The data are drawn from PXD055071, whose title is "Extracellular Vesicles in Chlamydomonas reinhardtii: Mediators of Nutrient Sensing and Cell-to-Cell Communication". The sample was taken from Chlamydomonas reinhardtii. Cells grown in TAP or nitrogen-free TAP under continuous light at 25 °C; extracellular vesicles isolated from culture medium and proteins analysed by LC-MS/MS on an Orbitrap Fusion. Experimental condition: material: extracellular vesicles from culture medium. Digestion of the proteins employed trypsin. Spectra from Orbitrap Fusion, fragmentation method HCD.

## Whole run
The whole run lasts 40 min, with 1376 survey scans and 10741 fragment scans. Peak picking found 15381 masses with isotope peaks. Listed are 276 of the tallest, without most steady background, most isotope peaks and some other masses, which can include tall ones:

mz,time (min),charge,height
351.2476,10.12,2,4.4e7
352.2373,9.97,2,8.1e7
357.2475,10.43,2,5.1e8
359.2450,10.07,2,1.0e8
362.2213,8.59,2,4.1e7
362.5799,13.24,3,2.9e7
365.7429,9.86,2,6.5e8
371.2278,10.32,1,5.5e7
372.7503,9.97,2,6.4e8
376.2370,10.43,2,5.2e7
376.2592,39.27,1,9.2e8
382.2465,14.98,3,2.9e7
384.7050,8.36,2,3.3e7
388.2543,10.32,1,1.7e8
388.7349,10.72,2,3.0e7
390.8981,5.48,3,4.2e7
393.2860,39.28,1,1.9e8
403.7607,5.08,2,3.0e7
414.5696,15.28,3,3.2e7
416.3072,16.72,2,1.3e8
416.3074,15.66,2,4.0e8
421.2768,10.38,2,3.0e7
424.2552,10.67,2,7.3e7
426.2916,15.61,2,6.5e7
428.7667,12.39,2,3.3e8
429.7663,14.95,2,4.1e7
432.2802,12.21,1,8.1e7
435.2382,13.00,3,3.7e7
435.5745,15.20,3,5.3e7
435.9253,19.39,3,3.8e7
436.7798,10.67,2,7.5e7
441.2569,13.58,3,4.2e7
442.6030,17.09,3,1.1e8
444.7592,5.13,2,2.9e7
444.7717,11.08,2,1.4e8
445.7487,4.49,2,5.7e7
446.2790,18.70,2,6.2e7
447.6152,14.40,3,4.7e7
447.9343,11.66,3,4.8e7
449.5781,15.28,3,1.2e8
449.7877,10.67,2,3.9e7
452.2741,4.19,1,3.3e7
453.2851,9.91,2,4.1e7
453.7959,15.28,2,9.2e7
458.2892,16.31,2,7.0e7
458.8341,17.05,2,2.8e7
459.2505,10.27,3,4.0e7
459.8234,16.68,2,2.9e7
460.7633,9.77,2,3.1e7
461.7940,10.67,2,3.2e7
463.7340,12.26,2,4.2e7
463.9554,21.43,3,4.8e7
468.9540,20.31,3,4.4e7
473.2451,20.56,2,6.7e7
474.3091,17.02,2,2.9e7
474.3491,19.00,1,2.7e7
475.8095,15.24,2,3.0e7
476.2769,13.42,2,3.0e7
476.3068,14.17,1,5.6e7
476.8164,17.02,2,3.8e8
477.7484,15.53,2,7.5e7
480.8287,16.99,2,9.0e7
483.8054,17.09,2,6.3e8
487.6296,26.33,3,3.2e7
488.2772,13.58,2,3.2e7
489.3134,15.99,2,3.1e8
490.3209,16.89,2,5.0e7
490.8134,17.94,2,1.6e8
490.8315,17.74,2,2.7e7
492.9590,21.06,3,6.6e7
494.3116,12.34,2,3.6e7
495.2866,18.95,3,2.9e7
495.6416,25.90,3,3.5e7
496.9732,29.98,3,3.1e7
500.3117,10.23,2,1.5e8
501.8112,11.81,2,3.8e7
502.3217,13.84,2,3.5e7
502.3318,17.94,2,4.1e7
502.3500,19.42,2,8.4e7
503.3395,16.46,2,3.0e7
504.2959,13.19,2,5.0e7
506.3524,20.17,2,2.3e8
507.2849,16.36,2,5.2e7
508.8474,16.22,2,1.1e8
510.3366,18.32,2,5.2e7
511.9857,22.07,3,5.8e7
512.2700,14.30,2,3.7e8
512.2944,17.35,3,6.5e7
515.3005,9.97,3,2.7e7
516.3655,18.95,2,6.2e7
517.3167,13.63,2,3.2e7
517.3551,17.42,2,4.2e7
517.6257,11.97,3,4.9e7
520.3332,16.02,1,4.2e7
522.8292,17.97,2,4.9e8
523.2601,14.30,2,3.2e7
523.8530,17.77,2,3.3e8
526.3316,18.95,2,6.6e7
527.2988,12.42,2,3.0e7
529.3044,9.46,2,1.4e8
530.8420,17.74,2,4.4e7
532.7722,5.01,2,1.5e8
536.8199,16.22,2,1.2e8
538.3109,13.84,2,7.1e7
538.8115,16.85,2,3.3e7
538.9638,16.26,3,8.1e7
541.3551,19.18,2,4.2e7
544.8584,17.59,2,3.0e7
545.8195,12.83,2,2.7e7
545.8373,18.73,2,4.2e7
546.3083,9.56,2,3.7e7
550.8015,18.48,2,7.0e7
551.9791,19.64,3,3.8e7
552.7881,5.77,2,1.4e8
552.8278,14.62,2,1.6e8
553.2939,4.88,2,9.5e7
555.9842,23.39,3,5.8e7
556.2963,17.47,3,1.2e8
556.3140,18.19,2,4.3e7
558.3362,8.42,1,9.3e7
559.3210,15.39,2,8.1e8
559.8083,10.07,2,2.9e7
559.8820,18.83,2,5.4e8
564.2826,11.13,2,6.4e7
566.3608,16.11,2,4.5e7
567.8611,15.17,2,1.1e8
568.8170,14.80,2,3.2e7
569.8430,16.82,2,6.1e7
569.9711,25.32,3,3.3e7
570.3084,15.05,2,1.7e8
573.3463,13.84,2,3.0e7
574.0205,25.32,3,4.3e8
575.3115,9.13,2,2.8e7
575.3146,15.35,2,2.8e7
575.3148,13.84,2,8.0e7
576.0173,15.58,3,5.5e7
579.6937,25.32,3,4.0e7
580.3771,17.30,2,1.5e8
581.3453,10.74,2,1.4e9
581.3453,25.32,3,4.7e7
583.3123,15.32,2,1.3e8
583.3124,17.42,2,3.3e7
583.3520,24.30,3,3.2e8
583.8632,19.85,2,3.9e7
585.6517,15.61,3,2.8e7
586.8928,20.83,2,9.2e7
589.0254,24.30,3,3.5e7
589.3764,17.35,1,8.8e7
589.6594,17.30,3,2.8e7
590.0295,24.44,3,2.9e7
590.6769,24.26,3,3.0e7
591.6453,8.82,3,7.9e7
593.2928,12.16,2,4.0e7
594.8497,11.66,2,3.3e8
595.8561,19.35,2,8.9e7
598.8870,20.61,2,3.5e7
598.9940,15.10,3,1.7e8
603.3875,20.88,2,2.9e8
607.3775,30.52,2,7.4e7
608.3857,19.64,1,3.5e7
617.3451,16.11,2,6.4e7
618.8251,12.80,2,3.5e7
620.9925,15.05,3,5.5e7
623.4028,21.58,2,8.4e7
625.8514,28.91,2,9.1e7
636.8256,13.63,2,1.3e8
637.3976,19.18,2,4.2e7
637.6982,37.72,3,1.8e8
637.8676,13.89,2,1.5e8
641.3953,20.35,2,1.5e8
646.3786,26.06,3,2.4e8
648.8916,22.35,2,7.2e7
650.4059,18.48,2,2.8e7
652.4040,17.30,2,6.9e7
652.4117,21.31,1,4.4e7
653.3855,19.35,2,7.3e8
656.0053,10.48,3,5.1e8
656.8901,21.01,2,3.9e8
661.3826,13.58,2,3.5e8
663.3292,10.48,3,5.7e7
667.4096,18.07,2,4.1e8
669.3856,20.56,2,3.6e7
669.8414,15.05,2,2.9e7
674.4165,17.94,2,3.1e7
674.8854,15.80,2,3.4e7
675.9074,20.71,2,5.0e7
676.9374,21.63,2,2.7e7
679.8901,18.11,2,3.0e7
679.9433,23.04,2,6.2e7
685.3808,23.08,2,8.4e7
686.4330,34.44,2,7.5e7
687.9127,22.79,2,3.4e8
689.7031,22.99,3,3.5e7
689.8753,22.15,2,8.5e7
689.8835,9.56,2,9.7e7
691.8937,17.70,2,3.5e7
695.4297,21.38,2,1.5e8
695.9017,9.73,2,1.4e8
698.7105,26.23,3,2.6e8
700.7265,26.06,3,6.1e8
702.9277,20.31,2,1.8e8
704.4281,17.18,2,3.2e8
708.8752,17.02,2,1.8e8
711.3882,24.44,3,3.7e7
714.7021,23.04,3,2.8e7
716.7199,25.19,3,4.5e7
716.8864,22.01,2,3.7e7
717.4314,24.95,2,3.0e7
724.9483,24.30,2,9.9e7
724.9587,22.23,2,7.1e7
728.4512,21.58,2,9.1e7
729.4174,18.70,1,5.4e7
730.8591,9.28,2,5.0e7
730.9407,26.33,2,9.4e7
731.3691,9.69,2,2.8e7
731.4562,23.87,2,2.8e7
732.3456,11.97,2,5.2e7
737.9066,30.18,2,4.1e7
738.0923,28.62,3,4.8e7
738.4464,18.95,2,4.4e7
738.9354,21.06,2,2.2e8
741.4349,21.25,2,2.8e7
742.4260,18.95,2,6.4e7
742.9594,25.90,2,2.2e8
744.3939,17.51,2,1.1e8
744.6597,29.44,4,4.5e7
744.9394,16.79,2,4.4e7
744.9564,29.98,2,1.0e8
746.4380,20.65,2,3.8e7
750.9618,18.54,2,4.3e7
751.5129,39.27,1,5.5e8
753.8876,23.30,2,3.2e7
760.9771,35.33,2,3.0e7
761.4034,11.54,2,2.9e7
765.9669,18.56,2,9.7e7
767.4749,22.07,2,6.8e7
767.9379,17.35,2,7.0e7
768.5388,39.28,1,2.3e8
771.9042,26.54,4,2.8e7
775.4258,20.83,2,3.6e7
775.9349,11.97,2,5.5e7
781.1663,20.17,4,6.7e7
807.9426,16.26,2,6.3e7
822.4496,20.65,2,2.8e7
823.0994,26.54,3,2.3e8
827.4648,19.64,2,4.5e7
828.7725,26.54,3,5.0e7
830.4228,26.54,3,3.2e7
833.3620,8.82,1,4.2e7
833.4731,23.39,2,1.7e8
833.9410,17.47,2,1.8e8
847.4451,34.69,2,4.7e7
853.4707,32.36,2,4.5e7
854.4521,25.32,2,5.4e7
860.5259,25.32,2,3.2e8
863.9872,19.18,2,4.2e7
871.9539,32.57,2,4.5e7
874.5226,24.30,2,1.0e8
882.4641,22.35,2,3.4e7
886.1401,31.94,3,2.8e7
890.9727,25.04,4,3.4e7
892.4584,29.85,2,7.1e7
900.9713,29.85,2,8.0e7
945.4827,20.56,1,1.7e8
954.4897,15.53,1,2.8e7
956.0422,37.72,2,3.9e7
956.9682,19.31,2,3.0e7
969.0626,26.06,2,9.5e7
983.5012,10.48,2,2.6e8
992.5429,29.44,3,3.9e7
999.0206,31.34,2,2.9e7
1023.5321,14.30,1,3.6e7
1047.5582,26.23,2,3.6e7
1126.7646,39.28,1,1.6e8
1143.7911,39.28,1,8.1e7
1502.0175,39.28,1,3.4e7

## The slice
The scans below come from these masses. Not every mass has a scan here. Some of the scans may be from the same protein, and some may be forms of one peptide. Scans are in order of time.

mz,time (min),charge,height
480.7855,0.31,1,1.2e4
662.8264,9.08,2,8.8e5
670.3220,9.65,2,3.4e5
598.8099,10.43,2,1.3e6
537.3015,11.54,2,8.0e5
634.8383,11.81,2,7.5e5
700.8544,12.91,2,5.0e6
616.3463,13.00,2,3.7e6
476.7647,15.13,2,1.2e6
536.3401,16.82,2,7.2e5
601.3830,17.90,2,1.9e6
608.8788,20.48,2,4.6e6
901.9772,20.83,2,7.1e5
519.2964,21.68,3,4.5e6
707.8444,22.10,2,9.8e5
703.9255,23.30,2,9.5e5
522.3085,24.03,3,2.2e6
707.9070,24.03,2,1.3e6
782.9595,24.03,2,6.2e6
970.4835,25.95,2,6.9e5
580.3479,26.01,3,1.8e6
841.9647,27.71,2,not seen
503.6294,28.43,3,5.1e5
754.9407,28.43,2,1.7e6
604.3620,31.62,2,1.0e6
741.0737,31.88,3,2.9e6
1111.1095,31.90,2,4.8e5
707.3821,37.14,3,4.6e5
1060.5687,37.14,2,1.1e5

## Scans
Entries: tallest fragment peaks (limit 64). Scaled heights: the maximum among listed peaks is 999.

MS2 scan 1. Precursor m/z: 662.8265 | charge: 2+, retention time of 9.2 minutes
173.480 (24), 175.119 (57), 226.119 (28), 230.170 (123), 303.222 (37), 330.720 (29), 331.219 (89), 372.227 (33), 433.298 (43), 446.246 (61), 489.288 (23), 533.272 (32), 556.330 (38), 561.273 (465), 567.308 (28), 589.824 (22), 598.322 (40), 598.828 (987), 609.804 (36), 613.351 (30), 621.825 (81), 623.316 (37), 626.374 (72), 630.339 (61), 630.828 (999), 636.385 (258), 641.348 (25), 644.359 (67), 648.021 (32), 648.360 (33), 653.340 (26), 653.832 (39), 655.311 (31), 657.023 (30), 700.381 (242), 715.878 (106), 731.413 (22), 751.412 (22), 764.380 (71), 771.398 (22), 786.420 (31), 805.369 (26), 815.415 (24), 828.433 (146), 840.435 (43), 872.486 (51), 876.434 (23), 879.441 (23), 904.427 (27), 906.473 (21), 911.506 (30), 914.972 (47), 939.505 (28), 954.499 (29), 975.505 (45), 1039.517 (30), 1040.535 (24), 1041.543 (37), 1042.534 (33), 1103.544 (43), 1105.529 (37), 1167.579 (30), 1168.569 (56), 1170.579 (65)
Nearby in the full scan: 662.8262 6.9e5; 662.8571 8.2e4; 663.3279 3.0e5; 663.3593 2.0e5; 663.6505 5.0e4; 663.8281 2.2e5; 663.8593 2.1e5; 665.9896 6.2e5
ID: [TMT6plex]-TDDPM[Oxidation]VVM[Oxidation]R (confidence 0.99)
Protein: cGMP-dependent protein kinase (CHLRE_16g663200v5, A0A2K3CTP9)
Identified fragments: 175.12 y1, 230.17 cleaved tag, 303.22 a1, 331.22 b1, 446.25 b2, 533.27 a3, 561.27 b3, 630.83 precursor-CH4SO++, 700.38 y6-CH4SO, 764.38 y6, 805.37 b5, 815.42 y7-CH4SO, 840.44 b6-CH4SO, 876.43 a6, 904.43 b6, 939.51 b7-CH4SO

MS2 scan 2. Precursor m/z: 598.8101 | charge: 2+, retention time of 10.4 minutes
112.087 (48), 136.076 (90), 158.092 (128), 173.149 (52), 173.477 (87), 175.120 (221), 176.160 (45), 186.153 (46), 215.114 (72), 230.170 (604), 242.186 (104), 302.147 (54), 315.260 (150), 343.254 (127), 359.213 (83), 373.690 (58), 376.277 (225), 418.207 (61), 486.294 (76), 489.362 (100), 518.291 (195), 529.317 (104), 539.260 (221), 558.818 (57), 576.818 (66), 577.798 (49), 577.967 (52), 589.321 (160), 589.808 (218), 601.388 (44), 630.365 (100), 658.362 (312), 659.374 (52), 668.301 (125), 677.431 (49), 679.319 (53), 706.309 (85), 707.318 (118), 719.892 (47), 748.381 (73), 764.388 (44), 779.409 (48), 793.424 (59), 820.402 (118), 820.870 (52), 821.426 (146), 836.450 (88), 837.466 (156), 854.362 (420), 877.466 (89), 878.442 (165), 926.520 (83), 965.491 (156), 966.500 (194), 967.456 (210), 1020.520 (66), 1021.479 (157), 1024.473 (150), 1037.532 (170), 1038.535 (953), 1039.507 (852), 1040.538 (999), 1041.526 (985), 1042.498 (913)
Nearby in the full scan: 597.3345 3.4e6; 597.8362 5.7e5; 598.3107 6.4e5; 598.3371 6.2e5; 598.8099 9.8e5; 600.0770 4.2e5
ID: [TMT6plex]-IGEEYGSGR (confidence 0.99)
Protein: Tryptophan--tRNA ligase, cytoplasmic (CHLRE_12g522350v5, A8J5U1)
Identified fragments: 112.09 imm. R-NH3, 136.08 imm. Y, 158.09 y1-NH3, 175.12 y1, 215.11 y2-NH3, 230.17 cleaved tag, 302.15 y3-NH3, 315.26 a1, 343.25 b1, 529.32 b3, 539.26 y5, 589.81 precursor-H2O++, 630.37 a4, 658.36 b4, 668.30 y6, 821.43 b5, 854.36 y8, 878.44 b6, 965.49 b7

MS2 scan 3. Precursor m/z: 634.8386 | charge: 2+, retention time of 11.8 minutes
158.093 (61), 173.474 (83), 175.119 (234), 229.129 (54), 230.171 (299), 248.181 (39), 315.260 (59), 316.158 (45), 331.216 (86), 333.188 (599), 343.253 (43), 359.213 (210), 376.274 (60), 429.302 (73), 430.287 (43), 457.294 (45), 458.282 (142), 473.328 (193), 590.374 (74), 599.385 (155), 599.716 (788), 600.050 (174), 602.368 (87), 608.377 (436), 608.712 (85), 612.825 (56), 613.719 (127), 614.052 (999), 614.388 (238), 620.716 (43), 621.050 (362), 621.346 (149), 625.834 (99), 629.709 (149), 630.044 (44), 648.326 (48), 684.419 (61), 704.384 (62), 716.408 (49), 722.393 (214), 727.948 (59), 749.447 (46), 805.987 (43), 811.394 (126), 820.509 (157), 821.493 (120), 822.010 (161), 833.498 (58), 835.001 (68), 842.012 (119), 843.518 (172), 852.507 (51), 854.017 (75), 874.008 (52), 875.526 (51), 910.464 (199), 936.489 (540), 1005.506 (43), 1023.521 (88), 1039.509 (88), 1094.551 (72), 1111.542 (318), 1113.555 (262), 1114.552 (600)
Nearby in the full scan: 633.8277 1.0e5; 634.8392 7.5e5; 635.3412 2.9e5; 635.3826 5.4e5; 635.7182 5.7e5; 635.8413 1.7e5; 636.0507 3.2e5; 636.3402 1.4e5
ID: [TMT6plex]-EVYTVDSAR (confidence 0.99)
Protein: thermospermine synthase (SPS1m, D5LAY0)
Identified fragments: 158.09 y1-NH3, 175.12 y1, 229.13 y2-NH3, 230.17 cleaved tag, 316.16 y3-NH3, 331.22 a1, 333.19 y3, 359.21 b1, 430.29 a2, 458.28 b2, 621.35 b3, 625.83 precursor-H2O++, 648.33 y6, 704.38 b4-H2O, 722.39 b4, 811.39 y7, 910.46 y8, 936.49 b6, 1005.51 b7-H2O, 1023.52 b7, 1094.55 b8

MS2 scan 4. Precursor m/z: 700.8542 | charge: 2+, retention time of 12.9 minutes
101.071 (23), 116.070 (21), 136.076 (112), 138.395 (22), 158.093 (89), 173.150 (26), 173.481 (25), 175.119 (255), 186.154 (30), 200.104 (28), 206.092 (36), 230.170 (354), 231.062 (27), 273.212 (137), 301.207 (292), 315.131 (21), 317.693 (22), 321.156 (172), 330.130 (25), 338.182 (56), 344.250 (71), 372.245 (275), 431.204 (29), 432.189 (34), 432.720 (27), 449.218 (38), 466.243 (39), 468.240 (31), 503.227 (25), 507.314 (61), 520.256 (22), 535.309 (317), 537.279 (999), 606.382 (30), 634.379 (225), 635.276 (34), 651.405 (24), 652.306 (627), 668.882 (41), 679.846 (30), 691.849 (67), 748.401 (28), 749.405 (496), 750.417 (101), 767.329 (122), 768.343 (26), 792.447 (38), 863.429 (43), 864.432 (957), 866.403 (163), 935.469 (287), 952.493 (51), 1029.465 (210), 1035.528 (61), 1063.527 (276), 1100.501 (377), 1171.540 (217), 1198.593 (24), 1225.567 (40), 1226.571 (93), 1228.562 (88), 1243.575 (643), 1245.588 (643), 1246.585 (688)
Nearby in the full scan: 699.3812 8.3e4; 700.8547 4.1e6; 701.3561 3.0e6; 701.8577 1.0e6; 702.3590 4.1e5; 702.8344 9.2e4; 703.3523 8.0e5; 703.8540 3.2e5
ID: [TMT6plex]-AAYVDDAQYR (confidence 0.99)
Protein: Putative copper assimilation accessory protein (CTR3, A8IAT7)
Identified fragments: 101.07 imm. Q, 136.08 imm. Y, 158.09 y1-NH3, 175.12 y1, 200.10 internal-AQ, 230.17 cleaved tag, 231.06 internal-DD, 273.21 a1, 301.21 b1, 315.13 internal-DAQ, 321.16 y2-NH3, 330.13 internal-VDD, 338.18 y2, 344.25 a2, 372.25 b2, 449.22 y3-NH3, 466.24 y3, 507.31 a3, 520.26 y4-NH3, 535.31 b3, 537.28 y4, 606.38 a4, 634.38 b4, 635.28 y5-NH3, 652.31 y5, 691.85 precursor-H2O++, 749.41 b5, 767.33 y6, 864.43 b6, 866.40 y7, 935.47 b7, 1029.47 y8, 1035.53 a8, 1063.53 b8, 1100.50 y9

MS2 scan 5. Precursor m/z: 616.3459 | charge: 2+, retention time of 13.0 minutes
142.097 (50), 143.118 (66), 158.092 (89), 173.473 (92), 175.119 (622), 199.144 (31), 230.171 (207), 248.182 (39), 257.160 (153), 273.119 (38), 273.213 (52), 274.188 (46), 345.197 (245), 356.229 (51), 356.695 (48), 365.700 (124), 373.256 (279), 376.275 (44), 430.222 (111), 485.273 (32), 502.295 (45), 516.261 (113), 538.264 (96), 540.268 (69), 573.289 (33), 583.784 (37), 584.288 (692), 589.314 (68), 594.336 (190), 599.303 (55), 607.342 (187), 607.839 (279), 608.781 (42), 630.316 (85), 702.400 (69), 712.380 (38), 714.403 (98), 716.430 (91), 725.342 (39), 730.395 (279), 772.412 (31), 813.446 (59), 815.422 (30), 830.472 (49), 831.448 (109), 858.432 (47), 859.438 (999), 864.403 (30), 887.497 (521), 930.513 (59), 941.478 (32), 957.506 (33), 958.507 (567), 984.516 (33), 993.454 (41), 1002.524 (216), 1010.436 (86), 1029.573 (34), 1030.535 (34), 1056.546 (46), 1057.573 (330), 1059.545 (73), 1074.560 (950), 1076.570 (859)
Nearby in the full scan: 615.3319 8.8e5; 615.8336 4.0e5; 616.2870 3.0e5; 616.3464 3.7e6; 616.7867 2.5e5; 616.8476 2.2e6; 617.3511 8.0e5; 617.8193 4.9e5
ID: [TMT6plex]-N[Deamidated]GNTIEVVR (confidence 0.99)
Protein: cGMP-dependent protein kinase (CHLRE_16g663200v5, A0A2K3CTP9)
Identified fragments: 158.09 y1-NH3, 175.12 y1, 199.14 internal-VV, 230.17 cleaved tag, 257.16 y2-NH3, 273.12 internal-GNT, 274.19 y2, 345.20 b1, 356.23 y3-NH3, 373.26 y3, 485.27 y4-NH3, 502.30 y4, 516.26 b3, 599.30 b4-H2O, 607.34 precursor-H2O++, 607.84 precursor-NH3++, 702.40 a5, 712.38 b5-H2O, 716.43 y6, 730.40 b5, 813.45 y7-NH3, 830.47 y7, 859.44 b6, 887.50 y8, 930.51 a7, 941.48 b7-NH3, 958.51 b7, 1029.57 a8, 1057.57 b8

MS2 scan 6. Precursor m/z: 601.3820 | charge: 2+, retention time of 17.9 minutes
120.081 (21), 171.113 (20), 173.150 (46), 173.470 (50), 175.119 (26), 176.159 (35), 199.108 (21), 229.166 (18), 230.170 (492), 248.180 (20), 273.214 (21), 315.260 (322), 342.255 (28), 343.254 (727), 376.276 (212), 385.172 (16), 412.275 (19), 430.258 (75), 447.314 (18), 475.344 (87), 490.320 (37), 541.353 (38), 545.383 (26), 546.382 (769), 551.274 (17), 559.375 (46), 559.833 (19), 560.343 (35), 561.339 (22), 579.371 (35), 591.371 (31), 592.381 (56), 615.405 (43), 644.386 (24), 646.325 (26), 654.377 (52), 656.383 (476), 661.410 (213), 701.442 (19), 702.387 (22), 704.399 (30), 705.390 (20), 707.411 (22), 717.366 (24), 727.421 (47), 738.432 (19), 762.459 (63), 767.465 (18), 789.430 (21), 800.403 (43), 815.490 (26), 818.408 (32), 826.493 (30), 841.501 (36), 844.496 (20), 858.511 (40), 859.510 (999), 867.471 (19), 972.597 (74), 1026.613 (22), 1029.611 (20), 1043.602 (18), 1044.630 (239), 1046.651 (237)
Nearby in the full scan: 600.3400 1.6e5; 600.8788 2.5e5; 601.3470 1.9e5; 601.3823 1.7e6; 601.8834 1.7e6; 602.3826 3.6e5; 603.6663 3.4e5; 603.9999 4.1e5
ID: [TMT6plex]-LPTN[Deamidated]AVK[TMT6plex] (confidence 0.99)
Protein: cGMP-dependent protein kinase (CHLRE_16g663200v5, A0A2K3CTP9)
Identified fragments: 171.11 internal-AV, 199.11 internal-PT, 230.17 cleaved tag, 315.26 a1, 343.25 b1, 376.28 y1, 385.17 internal-PTN[Deamidated]A, 430.26 y6++, 475.34 y2, 541.35 b3, 546.38 y3, 592.38 precursor-H2O++, 644.39 y4-NH3, 656.38 b4, 661.41 y4, 727.42 b5, 762.46 y5, 826.49 b6, 841.50 y6-H2O, 859.51 y6

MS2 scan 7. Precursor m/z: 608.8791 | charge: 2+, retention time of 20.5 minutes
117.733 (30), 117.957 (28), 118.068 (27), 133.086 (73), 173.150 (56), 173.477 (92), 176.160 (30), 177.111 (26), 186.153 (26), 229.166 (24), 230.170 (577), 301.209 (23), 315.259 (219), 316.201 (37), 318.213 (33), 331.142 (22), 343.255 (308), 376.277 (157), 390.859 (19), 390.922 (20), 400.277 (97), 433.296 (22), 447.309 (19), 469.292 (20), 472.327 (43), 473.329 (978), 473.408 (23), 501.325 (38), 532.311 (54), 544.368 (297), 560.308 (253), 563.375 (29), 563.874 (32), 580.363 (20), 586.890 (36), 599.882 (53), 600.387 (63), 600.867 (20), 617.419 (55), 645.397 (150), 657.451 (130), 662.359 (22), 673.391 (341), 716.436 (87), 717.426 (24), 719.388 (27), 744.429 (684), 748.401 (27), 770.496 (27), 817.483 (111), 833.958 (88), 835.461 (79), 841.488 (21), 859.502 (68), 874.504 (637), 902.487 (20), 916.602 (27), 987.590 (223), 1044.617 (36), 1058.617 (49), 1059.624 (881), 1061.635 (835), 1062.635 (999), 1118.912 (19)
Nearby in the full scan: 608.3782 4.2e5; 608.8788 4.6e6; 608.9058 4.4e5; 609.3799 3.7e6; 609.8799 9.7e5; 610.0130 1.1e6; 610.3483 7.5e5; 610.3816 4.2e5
ID: [TMT6plex]-IGC[Carbamidomethyl]LAPK[TMT6plex] (confidence 0.99)
Protein: cGMP-dependent protein kinase (CHLRE_16g663200v5, A0A2K3CTP9)
Identified fragments: 230.17 cleaved tag, 315.26 a1, 331.14 internal-GC[Carbamidomethyl]L, 343.26 b1, 376.28 y1, 400.28 b2, 473.33 y2, 532.31 a3, 544.37 y3, 560.31 b3, 645.40 a4, 657.45 y4, 673.39 b4, 716.44 a5, 744.43 b5, 817.48 y5, 841.49 b6, 874.50 y6

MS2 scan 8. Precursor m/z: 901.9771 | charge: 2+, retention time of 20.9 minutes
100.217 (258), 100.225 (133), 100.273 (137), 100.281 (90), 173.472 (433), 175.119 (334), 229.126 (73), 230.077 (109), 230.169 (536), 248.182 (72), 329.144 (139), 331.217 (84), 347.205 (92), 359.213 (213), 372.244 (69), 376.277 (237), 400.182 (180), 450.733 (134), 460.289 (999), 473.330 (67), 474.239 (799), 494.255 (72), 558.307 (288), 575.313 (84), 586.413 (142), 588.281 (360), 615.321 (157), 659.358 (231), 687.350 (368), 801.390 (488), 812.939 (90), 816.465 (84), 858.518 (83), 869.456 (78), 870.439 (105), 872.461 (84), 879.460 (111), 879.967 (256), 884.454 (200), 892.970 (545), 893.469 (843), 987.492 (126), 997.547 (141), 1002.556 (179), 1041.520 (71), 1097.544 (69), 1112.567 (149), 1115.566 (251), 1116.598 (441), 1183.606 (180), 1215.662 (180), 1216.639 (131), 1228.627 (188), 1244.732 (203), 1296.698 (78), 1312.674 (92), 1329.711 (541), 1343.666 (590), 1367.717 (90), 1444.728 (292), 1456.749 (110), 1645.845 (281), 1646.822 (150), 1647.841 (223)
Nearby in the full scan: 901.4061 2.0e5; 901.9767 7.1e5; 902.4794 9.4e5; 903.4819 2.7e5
ID: [TMT6plex]-EDNVNVSQIDLTAR (confidence 0.99)
Protein: DNA-directed RNA polymerase subunit beta N-terminal section (rpoB1, Q8HTL6)
Identified fragments: 175.12 y1, 229.13 y2-NH3, 230.08 internal-DN, 230.17 cleaved tag, 329.14 internal-DNV, 331.22 a1, 347.21 y3, 359.21 b1, 460.29 y4, 474.24 b2, 575.31 y5, 588.28 b3, 659.36 a4, 687.35 b4, 801.39 b5, 816.47 y7, 892.97 precursor-H2O++, 893.47 precursor-NH3++, 987.49 b7, 1002.56 y9, 1097.54 b8-H2O, 1115.57 b8, 1116.60 y10, 1215.66 y11, 1228.63 b9, 1312.67 y12-NH3, 1329.71 y12, 1343.67 b10, 1444.73 y13, 1456.75 b11

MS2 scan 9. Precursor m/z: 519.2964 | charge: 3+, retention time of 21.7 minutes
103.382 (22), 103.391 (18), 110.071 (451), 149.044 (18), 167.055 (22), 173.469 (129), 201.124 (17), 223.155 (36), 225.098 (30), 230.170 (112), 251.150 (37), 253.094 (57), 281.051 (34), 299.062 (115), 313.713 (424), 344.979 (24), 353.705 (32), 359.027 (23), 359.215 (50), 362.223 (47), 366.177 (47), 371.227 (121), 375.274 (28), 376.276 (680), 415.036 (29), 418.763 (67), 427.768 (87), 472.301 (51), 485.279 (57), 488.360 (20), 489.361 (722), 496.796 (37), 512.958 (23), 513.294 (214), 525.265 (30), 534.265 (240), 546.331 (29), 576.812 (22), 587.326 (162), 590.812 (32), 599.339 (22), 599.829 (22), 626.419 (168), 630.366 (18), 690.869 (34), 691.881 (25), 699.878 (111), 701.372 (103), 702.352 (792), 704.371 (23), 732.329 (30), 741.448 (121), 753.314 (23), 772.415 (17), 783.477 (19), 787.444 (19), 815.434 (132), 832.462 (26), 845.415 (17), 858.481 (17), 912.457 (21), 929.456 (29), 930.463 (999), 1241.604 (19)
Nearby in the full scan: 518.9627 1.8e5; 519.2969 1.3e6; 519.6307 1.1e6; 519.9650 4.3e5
ID: [TMT6plex]-ELDDIDHLK[TMT6plex] (confidence 0.99)
Protein: DNA-directed RNA polymerase subunit beta N-terminal section (rpoB1, Q8HTL6)
Identified fragments: 110.07 imm. H, 223.16 internal-HL-CO, 225.10 internal-DH-CO, 230.17 cleaved tag, 251.15 internal-HL, 253.09 internal-DH, 313.71 y3++, 359.22 b1, 362.22 y4-H2O++, 366.18 internal-IDH, 371.23 y4++, 376.28 y1, 418.76 y5-H2O++, 427.77 y5++, 472.30 b2, 485.28 y6++, 489.36 y2, 513.29 precursor-H2O+++, 525.27 b7-H2O++, 534.27 b7++, 587.33 b3, 590.81 b8++, 599.34 y8++, 626.42 y3, 702.35 b4, 741.45 y4, 787.44 a5, 815.43 b5, 912.46 b6-H2O, 930.46 b6

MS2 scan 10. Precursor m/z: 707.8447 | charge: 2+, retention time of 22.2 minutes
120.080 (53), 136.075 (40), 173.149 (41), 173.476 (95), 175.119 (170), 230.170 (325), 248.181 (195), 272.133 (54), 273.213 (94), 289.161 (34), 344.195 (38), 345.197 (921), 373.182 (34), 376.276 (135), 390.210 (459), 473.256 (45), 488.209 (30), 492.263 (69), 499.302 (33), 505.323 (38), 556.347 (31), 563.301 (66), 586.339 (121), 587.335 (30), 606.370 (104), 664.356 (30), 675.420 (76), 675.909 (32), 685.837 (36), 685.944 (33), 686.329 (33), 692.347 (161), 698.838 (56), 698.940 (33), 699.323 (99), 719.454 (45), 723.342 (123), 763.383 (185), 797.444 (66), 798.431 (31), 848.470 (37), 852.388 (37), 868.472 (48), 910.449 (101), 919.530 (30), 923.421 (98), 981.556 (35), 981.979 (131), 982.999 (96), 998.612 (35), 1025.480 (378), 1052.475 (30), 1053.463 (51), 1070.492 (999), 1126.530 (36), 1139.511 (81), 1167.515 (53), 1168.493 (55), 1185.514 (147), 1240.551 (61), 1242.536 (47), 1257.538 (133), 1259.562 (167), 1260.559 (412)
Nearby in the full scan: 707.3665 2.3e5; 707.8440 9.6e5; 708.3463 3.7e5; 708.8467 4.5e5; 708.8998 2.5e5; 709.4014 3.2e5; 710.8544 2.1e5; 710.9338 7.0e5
ID: [TMT6plex]-N[Deamidated]FAEAFDTNR (confidence 0.99)
Protein: Pherophorin domain-containing protein (CHLRE_03g1611501v5, A0A2K3DWF0)
Identified fragments: 120.08 imm. F, 175.12 y1, 230.17 cleaved tag, 272.13 y2-NH3, 289.16 y2, 345.20 b1, 373.18 y3-NH3, 390.21 y3, 488.21 y4-NH3, 492.26 b2, 563.30 b3, 692.35 b4, 698.84 precursor-H2O++, 699.32 precursor-NH3++, 723.34 y6, 763.38 b5, 852.39 y7, 910.45 b6, 923.42 y8, 1025.48 b7, 1052.48 y9-H2O, 1053.46 y9-NH3, 1070.49 y9, 1126.53 b8

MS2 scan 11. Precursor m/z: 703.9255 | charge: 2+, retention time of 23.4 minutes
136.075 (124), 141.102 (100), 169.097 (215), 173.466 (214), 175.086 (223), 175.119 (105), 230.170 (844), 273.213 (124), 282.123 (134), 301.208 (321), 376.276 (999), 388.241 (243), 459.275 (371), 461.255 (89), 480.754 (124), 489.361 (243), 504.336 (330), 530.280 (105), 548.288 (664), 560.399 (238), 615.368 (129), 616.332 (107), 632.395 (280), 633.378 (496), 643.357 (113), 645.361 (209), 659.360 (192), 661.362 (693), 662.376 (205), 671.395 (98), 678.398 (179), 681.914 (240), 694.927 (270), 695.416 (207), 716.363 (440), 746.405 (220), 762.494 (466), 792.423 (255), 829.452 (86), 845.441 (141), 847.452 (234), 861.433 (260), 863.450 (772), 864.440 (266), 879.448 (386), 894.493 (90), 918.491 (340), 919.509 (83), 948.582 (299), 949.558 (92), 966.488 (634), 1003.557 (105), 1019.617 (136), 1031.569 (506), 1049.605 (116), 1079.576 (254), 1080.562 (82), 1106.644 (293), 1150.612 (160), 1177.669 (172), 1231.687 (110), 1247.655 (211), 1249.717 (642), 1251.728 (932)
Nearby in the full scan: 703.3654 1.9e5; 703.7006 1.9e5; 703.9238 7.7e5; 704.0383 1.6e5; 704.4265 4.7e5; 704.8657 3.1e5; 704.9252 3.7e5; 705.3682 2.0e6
ID: [TMT6plex]-ASAWTTAIK[TMT6plex] (confidence 0.99)
Protein: Uncharacterized protein (CHLRE_09g396438v5, A0A2K3DEL6)
Identified fragments: 230.17 cleaved tag, 273.21 a1, 301.21 b1, 376.28 y1, 388.24 b2, 459.28 b3, 489.36 y2, 560.40 y3, 645.36 b4, 694.93 precursor-H2O++, 695.42 precursor-NH3++, 746.41 b5, 762.49 y5, 829.45 b6-H2O, 847.45 b6, 918.49 b7, 948.58 y6, 1019.62 y7, 1031.57 b8, 1106.64 y8

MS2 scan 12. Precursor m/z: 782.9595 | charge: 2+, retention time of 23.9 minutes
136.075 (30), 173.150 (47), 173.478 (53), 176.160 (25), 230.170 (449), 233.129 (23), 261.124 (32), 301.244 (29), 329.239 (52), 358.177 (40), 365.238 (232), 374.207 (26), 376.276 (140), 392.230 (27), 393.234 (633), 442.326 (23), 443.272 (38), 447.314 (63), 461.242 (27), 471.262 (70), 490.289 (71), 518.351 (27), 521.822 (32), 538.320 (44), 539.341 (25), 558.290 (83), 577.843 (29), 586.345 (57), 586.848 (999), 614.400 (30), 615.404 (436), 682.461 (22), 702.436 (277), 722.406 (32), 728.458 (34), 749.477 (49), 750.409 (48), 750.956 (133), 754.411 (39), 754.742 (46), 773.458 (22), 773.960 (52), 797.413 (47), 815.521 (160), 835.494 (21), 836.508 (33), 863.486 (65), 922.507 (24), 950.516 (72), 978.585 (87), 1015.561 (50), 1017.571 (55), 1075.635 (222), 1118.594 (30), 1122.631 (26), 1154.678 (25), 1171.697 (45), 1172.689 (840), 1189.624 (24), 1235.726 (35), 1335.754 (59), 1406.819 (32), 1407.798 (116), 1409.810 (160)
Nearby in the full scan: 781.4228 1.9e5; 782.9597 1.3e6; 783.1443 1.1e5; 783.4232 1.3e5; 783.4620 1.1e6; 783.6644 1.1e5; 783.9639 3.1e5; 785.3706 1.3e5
ID: [TMT6plex]-YPPYLSPAAK[TMT6plex] (confidence 0.99)
Protein: cGMP-dependent protein kinase (CHLRE_16g663200v5, A0A2K3CTP9)
Identified fragments: 136.08 imm. Y, 230.17 cleaved tag, 233.13 internal-PY-CO, 261.12 internal-PY, 358.18 internal-PPY, 365.24 a1, 374.21 internal-PYL, 376.28 y1, 393.23 b1, 447.31 y2, 461.24 internal-PYLS, 471.26 internal-PPYL, 490.29 b2, 518.35 y3, 538.32 y8++, 558.29 internal-PPYLS, 577.84 y9-H2O++, 586.85 y9++, 615.40 y4, 702.44 y5, 722.41 a4, 750.41 b4, 773.96 precursor-H2O++, 815.52 y6, 835.49 a5, 863.49 b5, 950.52 b6, 978.59 y7, 1075.64 y8, 1154.68 y9-H2O, 1172.69 y9

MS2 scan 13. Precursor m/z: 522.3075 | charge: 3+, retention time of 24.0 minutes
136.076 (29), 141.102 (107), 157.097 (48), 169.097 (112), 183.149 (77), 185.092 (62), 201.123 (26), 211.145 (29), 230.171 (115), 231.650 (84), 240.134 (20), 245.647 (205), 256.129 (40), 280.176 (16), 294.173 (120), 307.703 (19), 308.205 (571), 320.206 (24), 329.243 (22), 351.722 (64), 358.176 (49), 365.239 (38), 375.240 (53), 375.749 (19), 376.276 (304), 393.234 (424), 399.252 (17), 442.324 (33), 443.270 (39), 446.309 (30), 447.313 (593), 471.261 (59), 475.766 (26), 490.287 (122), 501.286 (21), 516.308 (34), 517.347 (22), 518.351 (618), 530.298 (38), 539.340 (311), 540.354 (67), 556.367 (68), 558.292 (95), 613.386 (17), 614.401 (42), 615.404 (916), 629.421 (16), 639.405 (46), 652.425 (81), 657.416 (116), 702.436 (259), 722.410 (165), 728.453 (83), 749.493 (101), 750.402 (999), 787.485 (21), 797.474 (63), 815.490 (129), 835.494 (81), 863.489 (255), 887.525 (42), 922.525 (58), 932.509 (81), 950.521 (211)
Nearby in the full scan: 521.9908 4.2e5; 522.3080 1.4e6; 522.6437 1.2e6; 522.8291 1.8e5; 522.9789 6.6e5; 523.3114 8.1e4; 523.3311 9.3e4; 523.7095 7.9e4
Same neutral mass as scan 12, in a different charge state and at about the same time. Recurring here: that scan's b4, b5, b6, y1, y2, y3, y4 and y5.
ID: [TMT6plex]-YPPYLSPAAK[TMT6plex] (confidence 0.99)
Protein: cGMP-dependent protein kinase (CHLRE_16g663200v5, A0A2K3CTP9)
Identified fragments: 136.08 imm. Y, 141.10 internal-PA-CO, 157.10 internal-SP-CO, 169.10 internal-PA, 185.09 internal-SP, 201.12 internal-LS, 230.17 cleaved tag, 240.13 internal-PAA, 256.13 internal-SPA, 308.21 y4++, 351.72 y5++, 358.18 internal-PPY, 365.24 a1, 376.28 y1, 393.23 b1, 447.31 y2, 471.26 internal-PPYL, 490.29 b2, 516.31 precursor-H2O+++, 518.35 y3, 558.29 internal-PPYLS, 615.40 y4, 702.44 y5, 722.41 a4, 750.40 b4, 835.49 a5, 863.49 b5, 922.53 a6, 932.51 b6-H2O, 950.52 b6

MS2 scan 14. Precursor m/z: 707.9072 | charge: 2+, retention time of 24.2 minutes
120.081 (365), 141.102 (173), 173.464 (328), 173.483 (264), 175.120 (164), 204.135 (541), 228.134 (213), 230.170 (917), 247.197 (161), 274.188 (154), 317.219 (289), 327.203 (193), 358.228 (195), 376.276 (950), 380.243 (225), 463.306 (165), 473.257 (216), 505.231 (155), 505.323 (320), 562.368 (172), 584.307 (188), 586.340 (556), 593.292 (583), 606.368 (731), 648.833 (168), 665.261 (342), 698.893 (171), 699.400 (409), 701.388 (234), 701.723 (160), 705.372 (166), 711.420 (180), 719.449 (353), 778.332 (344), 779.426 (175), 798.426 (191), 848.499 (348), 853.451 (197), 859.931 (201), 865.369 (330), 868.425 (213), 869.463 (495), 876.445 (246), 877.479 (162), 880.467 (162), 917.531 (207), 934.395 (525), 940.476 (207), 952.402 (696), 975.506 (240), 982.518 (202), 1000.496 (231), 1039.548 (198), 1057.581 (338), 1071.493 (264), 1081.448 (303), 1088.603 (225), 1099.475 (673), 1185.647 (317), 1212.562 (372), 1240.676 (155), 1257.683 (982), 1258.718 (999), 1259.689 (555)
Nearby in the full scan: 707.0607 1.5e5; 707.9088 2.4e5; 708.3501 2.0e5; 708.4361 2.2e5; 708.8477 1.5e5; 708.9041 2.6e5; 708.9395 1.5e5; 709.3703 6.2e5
ID: [TMT6plex]-QNSFFSVK[TMT6plex] (confidence 0.90)
Protein: DNA-directed RNA polymerase subunit beta N-terminal section (rpoB1, Q8HTL6)
Identified fragments: 120.08 imm. F, 230.17 cleaved tag, 358.23 b1, 376.28 y1, 562.37 y3, 698.89 precursor-H2O++, 699.40 precursor-NH3++, 853.45 b5, 940.48 b6, 1039.55 b7, 1057.58 y7

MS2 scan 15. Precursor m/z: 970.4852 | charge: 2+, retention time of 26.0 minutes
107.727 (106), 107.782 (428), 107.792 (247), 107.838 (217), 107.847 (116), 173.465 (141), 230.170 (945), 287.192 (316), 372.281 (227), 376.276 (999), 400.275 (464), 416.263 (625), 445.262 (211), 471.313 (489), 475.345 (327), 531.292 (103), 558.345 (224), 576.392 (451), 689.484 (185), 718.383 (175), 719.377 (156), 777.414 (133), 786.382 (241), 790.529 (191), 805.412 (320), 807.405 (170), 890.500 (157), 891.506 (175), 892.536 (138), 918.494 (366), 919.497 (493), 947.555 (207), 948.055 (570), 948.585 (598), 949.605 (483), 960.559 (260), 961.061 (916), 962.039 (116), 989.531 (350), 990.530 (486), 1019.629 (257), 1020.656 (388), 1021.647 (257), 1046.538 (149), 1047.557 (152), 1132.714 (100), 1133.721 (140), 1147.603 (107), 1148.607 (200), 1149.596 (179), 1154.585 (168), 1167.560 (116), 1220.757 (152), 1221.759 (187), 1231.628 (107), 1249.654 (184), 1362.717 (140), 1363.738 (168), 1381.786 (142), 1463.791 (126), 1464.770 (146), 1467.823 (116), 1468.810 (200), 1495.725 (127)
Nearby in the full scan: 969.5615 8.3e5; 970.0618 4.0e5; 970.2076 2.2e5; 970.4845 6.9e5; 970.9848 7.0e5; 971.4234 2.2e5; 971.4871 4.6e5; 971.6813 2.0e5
ID: [TMT6plex]-SQPEDYAFIEN[Deamidated]ALGR (confidence 0.65)
Protein: cGMP-dependent protein kinase (CHLRE_16g663200v5, A0A2K3CTP9), if the peptide is right
Identified fragments: 230.17 cleaved tag, 416.26 y4, 445.26 b2, 531.29 y5, 786.38 b5, 1154.59 y10, 1167.56 b8, 1495.73 y13

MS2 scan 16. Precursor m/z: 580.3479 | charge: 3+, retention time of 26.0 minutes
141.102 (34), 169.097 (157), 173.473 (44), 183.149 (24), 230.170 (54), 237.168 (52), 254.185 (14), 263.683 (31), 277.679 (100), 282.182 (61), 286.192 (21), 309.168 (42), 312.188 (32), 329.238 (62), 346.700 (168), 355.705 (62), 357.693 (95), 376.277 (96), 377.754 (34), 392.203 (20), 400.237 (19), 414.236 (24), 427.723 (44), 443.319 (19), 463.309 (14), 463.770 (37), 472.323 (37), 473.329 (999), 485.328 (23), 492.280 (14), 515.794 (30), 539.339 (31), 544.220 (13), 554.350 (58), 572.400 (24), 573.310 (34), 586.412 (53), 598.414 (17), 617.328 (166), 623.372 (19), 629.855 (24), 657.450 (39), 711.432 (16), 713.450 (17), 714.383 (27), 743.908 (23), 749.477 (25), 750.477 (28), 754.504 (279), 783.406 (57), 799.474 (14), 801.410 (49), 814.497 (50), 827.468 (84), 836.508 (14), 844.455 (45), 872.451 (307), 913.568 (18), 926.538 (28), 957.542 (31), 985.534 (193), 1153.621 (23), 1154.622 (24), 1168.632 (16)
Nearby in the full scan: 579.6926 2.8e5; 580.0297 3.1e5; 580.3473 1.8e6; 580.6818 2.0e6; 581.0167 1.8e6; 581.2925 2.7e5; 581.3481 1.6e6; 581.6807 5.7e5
ID: [TMT6plex]-VPQC[Carbamidomethyl]SALPAIPK[TMT6plex] (confidence 0.99)
Protein: Putative copper assimilation accessory protein (CTR3, A8IAT7)
Identified fragments: 141.10 internal-PA-CO, 169.10 internal-PA, 230.17 cleaved tag, 237.17 y2++, 282.18 internal-ALP, 329.24 b1, 376.28 y1, 377.75 y5++, 473.33 y2, 544.22 internal-PQC[Carbamidomethyl]SA, 554.35 b3, 586.41 y3, 657.45 y4, 714.38 b4, 754.50 y5, 783.41 b5-H2O, 801.41 b5, 844.46 a6, 872.45 b6, 957.54 a7, 985.53 b7, 1153.62 b9, 1154.62 b9 iso1

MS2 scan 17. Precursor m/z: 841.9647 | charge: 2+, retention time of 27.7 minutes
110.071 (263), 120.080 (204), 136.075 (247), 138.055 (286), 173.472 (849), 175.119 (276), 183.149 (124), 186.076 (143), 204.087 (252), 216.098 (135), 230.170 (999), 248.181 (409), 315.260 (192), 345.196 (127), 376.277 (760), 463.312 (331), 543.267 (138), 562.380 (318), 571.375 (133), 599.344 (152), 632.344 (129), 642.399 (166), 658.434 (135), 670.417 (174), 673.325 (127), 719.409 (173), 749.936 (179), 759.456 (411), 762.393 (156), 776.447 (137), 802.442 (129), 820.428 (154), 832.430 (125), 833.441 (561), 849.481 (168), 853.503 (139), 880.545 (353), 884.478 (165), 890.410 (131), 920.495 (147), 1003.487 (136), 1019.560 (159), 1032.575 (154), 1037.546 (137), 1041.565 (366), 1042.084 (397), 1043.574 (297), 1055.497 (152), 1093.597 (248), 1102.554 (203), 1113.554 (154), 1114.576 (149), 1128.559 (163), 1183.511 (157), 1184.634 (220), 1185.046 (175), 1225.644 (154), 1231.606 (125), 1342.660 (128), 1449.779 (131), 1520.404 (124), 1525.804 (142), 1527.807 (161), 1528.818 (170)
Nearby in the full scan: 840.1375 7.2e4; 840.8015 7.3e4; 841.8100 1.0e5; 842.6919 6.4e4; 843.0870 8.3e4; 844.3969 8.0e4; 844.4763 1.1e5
ID: [TMT6plex]-DIIAC[Carbamidomethyl]GFDVSK[TMT6plex] (confidence 0.90)
Protein: Tryptophan--tRNA ligase, cytoplasmic (CHLRE_12g522350v5, A8J5U1)
Identified fragments: 120.08 imm. F, 230.17 cleaved tag, 345.20 b1, 376.28 y1, 463.31 y2, 562.38 y3, 571.38 b3, 642.40 b4, 802.44 b5, 833.44 precursor-NH3++, 1225.64 y9

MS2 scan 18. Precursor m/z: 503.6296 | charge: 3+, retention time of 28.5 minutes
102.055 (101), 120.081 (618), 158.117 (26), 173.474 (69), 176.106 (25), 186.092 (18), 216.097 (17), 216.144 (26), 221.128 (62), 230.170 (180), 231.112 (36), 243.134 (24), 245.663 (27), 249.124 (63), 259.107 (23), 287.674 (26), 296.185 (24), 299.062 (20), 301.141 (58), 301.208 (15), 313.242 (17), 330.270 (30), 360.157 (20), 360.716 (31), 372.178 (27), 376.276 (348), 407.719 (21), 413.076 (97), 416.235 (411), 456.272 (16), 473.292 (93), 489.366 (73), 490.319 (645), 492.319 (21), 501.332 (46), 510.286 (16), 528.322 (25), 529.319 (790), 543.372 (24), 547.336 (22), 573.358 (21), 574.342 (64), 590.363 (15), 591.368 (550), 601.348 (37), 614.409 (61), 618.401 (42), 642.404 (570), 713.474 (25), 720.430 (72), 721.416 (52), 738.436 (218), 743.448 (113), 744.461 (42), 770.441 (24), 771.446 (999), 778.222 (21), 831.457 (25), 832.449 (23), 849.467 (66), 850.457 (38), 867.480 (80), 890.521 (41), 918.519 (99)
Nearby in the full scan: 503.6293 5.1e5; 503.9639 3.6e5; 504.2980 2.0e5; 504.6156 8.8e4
ID: [TMT6plex]-ADILEFTNK[TMT6plex] (confidence 0.99)
Protein: Uncharacterized protein (CHLRE_09g396438v5, A0A2K3DEL6)
Identified fragments: 102.06 imm. E, 120.08 imm. F, 216.10 internal-TN, 221.13 internal-FT-CO, 230.17 cleaved tag, 231.11 internal-FT-H2O, 243.13 internal-LE, 245.66 y2++, 249.12 internal-FT, 287.67 y3-NH3++, 296.19 y3++, 301.21 b1, 360.72 y4-H2O++, 376.28 y1, 416.24 b2, 473.29 y2-NH3, 490.32 y2, 529.32 b3, 573.36 y3-H2O, 574.34 y3-NH3, 591.37 y3, 614.41 a4, 642.40 b4, 720.43 y4-H2O, 721.42 y4-NH3, 738.44 y4, 743.45 a5, 771.45 b5, 849.47 y5-H2O, 850.46 y5-NH3, 867.48 y5, 890.52 a6, 918.52 b6

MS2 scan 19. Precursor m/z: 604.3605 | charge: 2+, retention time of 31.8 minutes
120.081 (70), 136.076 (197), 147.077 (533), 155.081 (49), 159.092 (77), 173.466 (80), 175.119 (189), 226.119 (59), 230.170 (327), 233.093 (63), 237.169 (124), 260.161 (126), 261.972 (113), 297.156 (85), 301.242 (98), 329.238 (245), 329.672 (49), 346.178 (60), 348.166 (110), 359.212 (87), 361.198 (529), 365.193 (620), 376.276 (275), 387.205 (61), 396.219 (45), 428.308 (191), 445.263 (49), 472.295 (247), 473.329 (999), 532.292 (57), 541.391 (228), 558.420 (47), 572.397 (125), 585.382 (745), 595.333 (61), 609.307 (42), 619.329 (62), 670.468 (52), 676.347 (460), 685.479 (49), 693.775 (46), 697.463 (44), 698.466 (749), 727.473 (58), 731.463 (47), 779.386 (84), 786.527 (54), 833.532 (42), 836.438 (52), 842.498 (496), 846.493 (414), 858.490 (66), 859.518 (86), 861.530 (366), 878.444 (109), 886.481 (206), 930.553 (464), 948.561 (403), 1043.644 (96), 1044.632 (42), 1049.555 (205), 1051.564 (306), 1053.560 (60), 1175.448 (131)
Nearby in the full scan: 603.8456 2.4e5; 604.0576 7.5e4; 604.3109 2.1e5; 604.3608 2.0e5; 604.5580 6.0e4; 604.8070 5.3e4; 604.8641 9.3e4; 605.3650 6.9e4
ID: [TMT6plex]-EIIIYSLQ (confidence 0.99)
Protein: DNA-directed RNA polymerase subunit beta N-terminal section (rpoB1, Q8HTL6)
Identified fragments: 136.08 imm. Y, 147.08 y1, 230.17 cleaved tag, 260.16 y2, 359.21 b1, 472.30 b2, 585.38 b3, 670.47 a4, 698.47 b4, 833.53 a5, 861.53 b5, 930.55 b6-H2O, 948.56 b6, 1043.64 b7-H2O

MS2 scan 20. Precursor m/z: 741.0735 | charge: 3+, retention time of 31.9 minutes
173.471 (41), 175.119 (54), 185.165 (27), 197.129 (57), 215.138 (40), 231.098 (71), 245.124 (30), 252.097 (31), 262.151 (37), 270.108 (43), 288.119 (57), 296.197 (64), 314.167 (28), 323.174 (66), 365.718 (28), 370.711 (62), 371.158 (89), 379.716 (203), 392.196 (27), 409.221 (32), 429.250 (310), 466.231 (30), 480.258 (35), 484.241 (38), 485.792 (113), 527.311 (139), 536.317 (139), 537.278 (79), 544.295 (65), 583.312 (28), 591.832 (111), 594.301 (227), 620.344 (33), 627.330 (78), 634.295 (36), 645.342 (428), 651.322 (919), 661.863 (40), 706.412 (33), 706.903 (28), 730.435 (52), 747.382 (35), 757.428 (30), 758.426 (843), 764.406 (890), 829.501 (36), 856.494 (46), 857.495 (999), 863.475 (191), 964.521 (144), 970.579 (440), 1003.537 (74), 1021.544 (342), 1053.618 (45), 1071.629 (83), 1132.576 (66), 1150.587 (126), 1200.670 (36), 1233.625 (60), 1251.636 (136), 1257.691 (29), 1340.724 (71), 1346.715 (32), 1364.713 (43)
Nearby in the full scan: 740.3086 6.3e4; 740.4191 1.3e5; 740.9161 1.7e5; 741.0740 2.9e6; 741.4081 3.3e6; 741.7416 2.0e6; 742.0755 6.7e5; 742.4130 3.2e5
ID: [TMT6plex]-EANTLVLTEGTVLGGGAFSR (confidence 0.99)
Protein: cGMP-dependent protein kinase (CHLRE_16g663200v5, A0A2K3CTP9)
Identified fragments: 175.12 y1, 197.13 internal-TL-H2O, 215.14 internal-TL, 231.10 internal-TE, 245.12 y2-NH3, 262.15 y2, 270.11 internal-TEG-H2O, 288.12 internal-TEG, 392.20 y3-NH3, 409.22 y3, 480.26 y4, 537.28 y5, 544.30 b3, 594.30 y6, 627.33 b4-H2O, 634.30 y7-NH3, 645.34 b4, 651.32 y7, 730.44 a5, 747.38 y8-NH3, 758.43 b5, 764.41 y8, 829.50 a6, 857.50 b6, 863.48 y9, 964.52 y10, 970.58 b7, 1003.54 y11-H2O, 1021.54 y11, 1053.62 b8-H2O, 1071.63 b8, 1132.58 y12-H2O, 1150.59 y12, 1200.67 b9, 1233.63 y13-H2O, 1251.64 y13, 1257.69 b10, 1340.72 b11-H2O, 1346.72 y14-H2O, 1364.71 y14

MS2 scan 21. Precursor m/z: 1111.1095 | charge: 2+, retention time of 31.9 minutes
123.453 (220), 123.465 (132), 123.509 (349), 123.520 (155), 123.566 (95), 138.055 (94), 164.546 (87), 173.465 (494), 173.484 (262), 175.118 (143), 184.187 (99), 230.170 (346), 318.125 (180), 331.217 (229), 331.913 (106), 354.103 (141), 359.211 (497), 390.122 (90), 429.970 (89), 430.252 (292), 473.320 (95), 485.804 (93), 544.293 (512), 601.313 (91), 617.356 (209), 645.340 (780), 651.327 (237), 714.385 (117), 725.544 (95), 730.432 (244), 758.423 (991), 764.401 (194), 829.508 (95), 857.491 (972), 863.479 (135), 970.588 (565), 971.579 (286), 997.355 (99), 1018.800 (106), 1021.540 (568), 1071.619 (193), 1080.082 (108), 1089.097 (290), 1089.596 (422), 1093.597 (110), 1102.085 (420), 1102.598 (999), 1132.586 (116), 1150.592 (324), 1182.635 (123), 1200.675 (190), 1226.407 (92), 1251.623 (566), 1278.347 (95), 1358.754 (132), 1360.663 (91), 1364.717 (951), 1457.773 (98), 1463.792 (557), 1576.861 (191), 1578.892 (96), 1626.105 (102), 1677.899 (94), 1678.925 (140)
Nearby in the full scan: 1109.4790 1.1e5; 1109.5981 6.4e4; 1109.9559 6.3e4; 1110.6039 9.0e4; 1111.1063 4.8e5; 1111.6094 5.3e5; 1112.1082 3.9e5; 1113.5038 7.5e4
The same neutral mass as scan 20, in a different charge state and at about the same time. Recurring here: that scan's y1, y7, y8, y9, y11, y12, y13 and y14.
ID: [TMT6plex]-EANTLVLTEGTVLGGGAFSR (confidence 0.99)
Protein: cGMP-dependent protein kinase (CHLRE_16g663200v5, A0A2K3CTP9)
Identified fragments: 175.12 y1, 230.17 cleaved tag, 331.22 a1, 359.21 b1, 430.25 b2, 544.29 b3, 645.34 b4, 651.33 y7, 730.43 a5, 758.42 b5, 764.40 y8, 857.49 b6, 863.48 y9, 970.59 b7, 1021.54 y11, 1071.62 b8, 1102.09 precursor-H2O++, 1102.60 precursor-NH3++, 1132.59 y12-H2O, 1150.59 y12, 1182.64 b9-H2O, 1200.68 b9, 1251.62 y13, 1358.75 b11, 1364.72 y14, 1463.79 y15, 1576.86 y16, 1677.90 y17

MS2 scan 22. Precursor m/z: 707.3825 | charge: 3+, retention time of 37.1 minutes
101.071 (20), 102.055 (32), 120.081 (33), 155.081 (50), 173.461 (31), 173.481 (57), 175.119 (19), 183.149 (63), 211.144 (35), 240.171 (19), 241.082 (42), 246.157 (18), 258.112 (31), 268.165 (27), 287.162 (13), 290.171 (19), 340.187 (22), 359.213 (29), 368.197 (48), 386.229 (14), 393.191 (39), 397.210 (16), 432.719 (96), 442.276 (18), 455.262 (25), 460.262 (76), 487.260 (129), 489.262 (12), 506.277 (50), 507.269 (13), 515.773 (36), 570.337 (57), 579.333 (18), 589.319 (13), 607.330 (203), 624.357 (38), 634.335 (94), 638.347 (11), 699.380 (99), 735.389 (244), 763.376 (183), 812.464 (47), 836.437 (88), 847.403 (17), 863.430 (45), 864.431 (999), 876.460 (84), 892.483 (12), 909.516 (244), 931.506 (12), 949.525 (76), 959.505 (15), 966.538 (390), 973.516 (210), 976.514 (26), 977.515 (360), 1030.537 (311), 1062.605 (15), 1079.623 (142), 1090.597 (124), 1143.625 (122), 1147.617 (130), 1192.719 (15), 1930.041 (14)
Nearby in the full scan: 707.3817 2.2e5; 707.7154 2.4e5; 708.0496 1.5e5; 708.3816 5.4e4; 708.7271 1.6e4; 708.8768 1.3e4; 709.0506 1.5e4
ID: [TMT6plex]-ETFQEILGPLEQLM[Oxidation]AR (confidence 0.99)
Protein: cGMP-dependent protein kinase (CHLRE_16g663200v5, A0A2K3CTP9)
Identified fragments: 101.07 imm. Q, 102.06 imm. E, 120.08 imm. F, 155.08 internal-GP, 175.12 y1, 183.15 internal-PL-CO, 211.14 internal-PL, 246.16 y2, 268.17 internal-LGP, 340.19 internal-PLE, 359.21 b1, 393.19 y3, 397.21 internal-GPLE, 442.28 y4-CH4SO, 455.26 y8-CH4SO++, 460.26 b2, 487.26 y8++, 506.28 y4, 515.77 y9++, 570.34 y5-CH4SO, 579.33 a3, 589.32 b3-H2O, 607.33 b3, 634.34 y5, 699.38 y6-CH4SO, 735.39 b4, 763.38 y6, 812.46 y7-CH4SO, 836.44 a5, 847.40 b5-NH3, 864.43 b5, 876.46 y7, 909.52 y8-CH4SO, 949.53 a6, 959.51 b6-H2O, 966.54 y9-CH4SO, 973.52 y8, 977.52 b6, 1030.54 y9, 1062.61 a7, 1079.62 y10-CH4SO, 1090.60 b7, 1143.63 y10, 1147.62 b8

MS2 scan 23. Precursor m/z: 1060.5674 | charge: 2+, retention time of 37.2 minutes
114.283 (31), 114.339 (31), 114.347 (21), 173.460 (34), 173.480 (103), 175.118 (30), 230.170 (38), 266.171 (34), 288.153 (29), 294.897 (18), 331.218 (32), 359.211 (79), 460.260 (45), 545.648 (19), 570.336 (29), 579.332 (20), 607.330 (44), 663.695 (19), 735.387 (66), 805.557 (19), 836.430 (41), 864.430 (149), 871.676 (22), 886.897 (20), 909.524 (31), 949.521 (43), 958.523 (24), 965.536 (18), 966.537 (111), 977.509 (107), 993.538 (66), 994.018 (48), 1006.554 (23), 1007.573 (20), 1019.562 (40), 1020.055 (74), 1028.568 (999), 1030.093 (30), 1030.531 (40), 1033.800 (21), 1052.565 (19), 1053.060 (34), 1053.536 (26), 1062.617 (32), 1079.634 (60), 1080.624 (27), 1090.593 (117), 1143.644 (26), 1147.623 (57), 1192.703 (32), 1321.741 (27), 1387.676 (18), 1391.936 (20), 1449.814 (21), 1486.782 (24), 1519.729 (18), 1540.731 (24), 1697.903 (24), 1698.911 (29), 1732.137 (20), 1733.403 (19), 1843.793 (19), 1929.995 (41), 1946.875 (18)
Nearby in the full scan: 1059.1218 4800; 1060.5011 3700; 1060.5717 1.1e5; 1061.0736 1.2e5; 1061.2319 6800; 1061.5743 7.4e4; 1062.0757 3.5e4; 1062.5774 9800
Same neutral mass as scan 22, in a different charge state and at about the same time. The peaks in common include that scan's b3, b4, b5, b6, b7, b8, y1 and y9.
ID: [TMT6plex]-ETFQEILGPLEQLM[Oxidation]AR (confidence 0.99)
Protein: cGMP-dependent protein kinase (CHLRE_16g663200v5, A0A2K3CTP9)
Identified fragments: 175.12 y1, 230.17 cleaved tag, 331.22 a1, 359.21 b1, 460.26 b2, 570.34 y5-CH4SO, 579.33 a3, 607.33 b3, 735.39 b4, 836.43 a5, 864.43 b5, 949.52 a6, 966.54 y9-CH4SO, 977.51 b6, 1028.57 precursor-CH4SO++, 1030.53 y9, 1090.59 b7, 1147.62 b8, 1192.70 y11-CH4SO, 1321.74 y12-CH4SO, 1486.78 b11

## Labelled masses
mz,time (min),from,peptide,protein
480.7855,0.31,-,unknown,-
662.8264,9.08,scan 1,[TMT6plex]-TDDPM[Oxidation]VVM[Oxidation]R,cGMP-dependent protein kinase (A0A2K3CTP9)
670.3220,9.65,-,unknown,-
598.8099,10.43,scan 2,[TMT6plex]-IGEEYGSGR,"Tryptophan--tRNA ligase, cytoplasmic (A8J5U1)"
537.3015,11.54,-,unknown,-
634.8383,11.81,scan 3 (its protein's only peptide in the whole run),[TMT6plex]-EVYTVDSAR,SPS1m (rests on one peptide)
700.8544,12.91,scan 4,[TMT6plex]-AAYVDDAQYR,CTR3
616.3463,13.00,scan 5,[TMT6plex]-N[Deamidated]GNTIEVVR,cGMP-dependent protein kinase (A0A2K3CTP9)
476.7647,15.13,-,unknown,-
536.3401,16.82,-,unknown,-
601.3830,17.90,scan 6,[TMT6plex]-LPTN[Deamidated]AVK[TMT6plex],cGMP-dependent protein kinase (A0A2K3CTP9)
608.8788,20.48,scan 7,[TMT6plex]-IGC[Carbamidomethyl]LAPK[TMT6plex],cGMP-dependent protein kinase (A0A2K3CTP9)
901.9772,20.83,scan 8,[TMT6plex]-EDNVNVSQIDLTAR,rpoB1
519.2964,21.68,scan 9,[TMT6plex]-ELDDIDHLK[TMT6plex],rpoB1
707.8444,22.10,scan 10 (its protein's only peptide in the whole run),[TMT6plex]-N[Deamidated]FAEAFDTNR,Pherophorin domain-containing protein (A0A2K3DWF0) (rests on one peptide)
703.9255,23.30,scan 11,[TMT6plex]-ASAWTTAIK[TMT6plex],Uncharacterized protein (A0A2K3DEL6)
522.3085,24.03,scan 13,[TMT6plex]-YPPYLSPAAK[TMT6plex],cGMP-dependent protein kinase (A0A2K3CTP9)
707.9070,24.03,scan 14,[TMT6plex]-QNSFFSVK[TMT6plex],rpoB1
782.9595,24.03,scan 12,[TMT6plex]-YPPYLSPAAK[TMT6plex],cGMP-dependent protein kinase (A0A2K3CTP9)
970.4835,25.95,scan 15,[TMT6plex]-SQPEDYAFIEN[Deamidated]ALGR (uncertain),"cGMP-dependent protein kinase (A0A2K3CTP9), if the peptide is right"
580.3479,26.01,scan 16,[TMT6plex]-VPQC[Carbamidomethyl]SALPAIPK[TMT6plex],CTR3
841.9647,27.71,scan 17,[TMT6plex]-DIIAC[Carbamidomethyl]GFDVSK[TMT6plex],"Tryptophan--tRNA ligase, cytoplasmic (A8J5U1)"
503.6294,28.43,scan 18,[TMT6plex]-ADILEFTNK[TMT6plex],Uncharacterized protein (A0A2K3DEL6)
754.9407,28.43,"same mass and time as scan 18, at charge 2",[TMT6plex]-ADILEFTNK[TMT6plex],Uncharacterized protein (A0A2K3DEL6)
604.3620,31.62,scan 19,[TMT6plex]-EIIIYSLQ,rpoB1
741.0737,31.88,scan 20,[TMT6plex]-EANTLVLTEGTVLGGGAFSR,cGMP-dependent protein kinase (A0A2K3CTP9)
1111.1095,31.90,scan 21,[TMT6plex]-EANTLVLTEGTVLGGGAFSR,cGMP-dependent protein kinase (A0A2K3CTP9)
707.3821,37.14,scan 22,[TMT6plex]-ETFQEILGPLEQLM[Oxidation]AR,cGMP-dependent protein kinase (A0A2K3CTP9)
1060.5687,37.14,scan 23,[TMT6plex]-ETFQEILGPLEQLM[Oxidation]AR,cGMP-dependent protein kinase (A0A2K3CTP9)

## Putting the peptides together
- Scans 1, 5, 6, 7, 12, 13, 20, 21, 22 and 23: 7 peptides of cGMP-dependent protein kinase (CHLRE_16g663200v5, A0A2K3CTP9). These scans cover residues 22-28, 267-282, 320-328, 357-376, 468-474, 588-596 and 607-616 of its 707 residues. Scan 15 may belong here too.
- Scans 2 and 17: 2 peptides of Tryptophan--tRNA ligase, cytoplasmic (CHLRE_12g522350v5, A8J5U1). These scans cover residues 157-167 and 350-358 of its 403 residues.
- Scans 4 and 16: 2 peptides of Putative copper assimilation accessory protein (CTR3, A8IAT7). These scans cover residues 100-109 and 565-576 of its 721 residues.
- Scans 8, 9, 14 and 19: 4 peptides of DNA-directed RNA polymerase subunit beta N-terminal section (rpoB1, Q8HTL6). These scans cover residues 58-71, 108-115, 495-503 and 815-822 of its 822 residues.
- Scans 11 and 18: 2 peptides of Uncharacterized protein (CHLRE_09g396438v5, A0A2K3DEL6). These scans cover residues 992-1000 and 1068-1076 of its 1939 residues.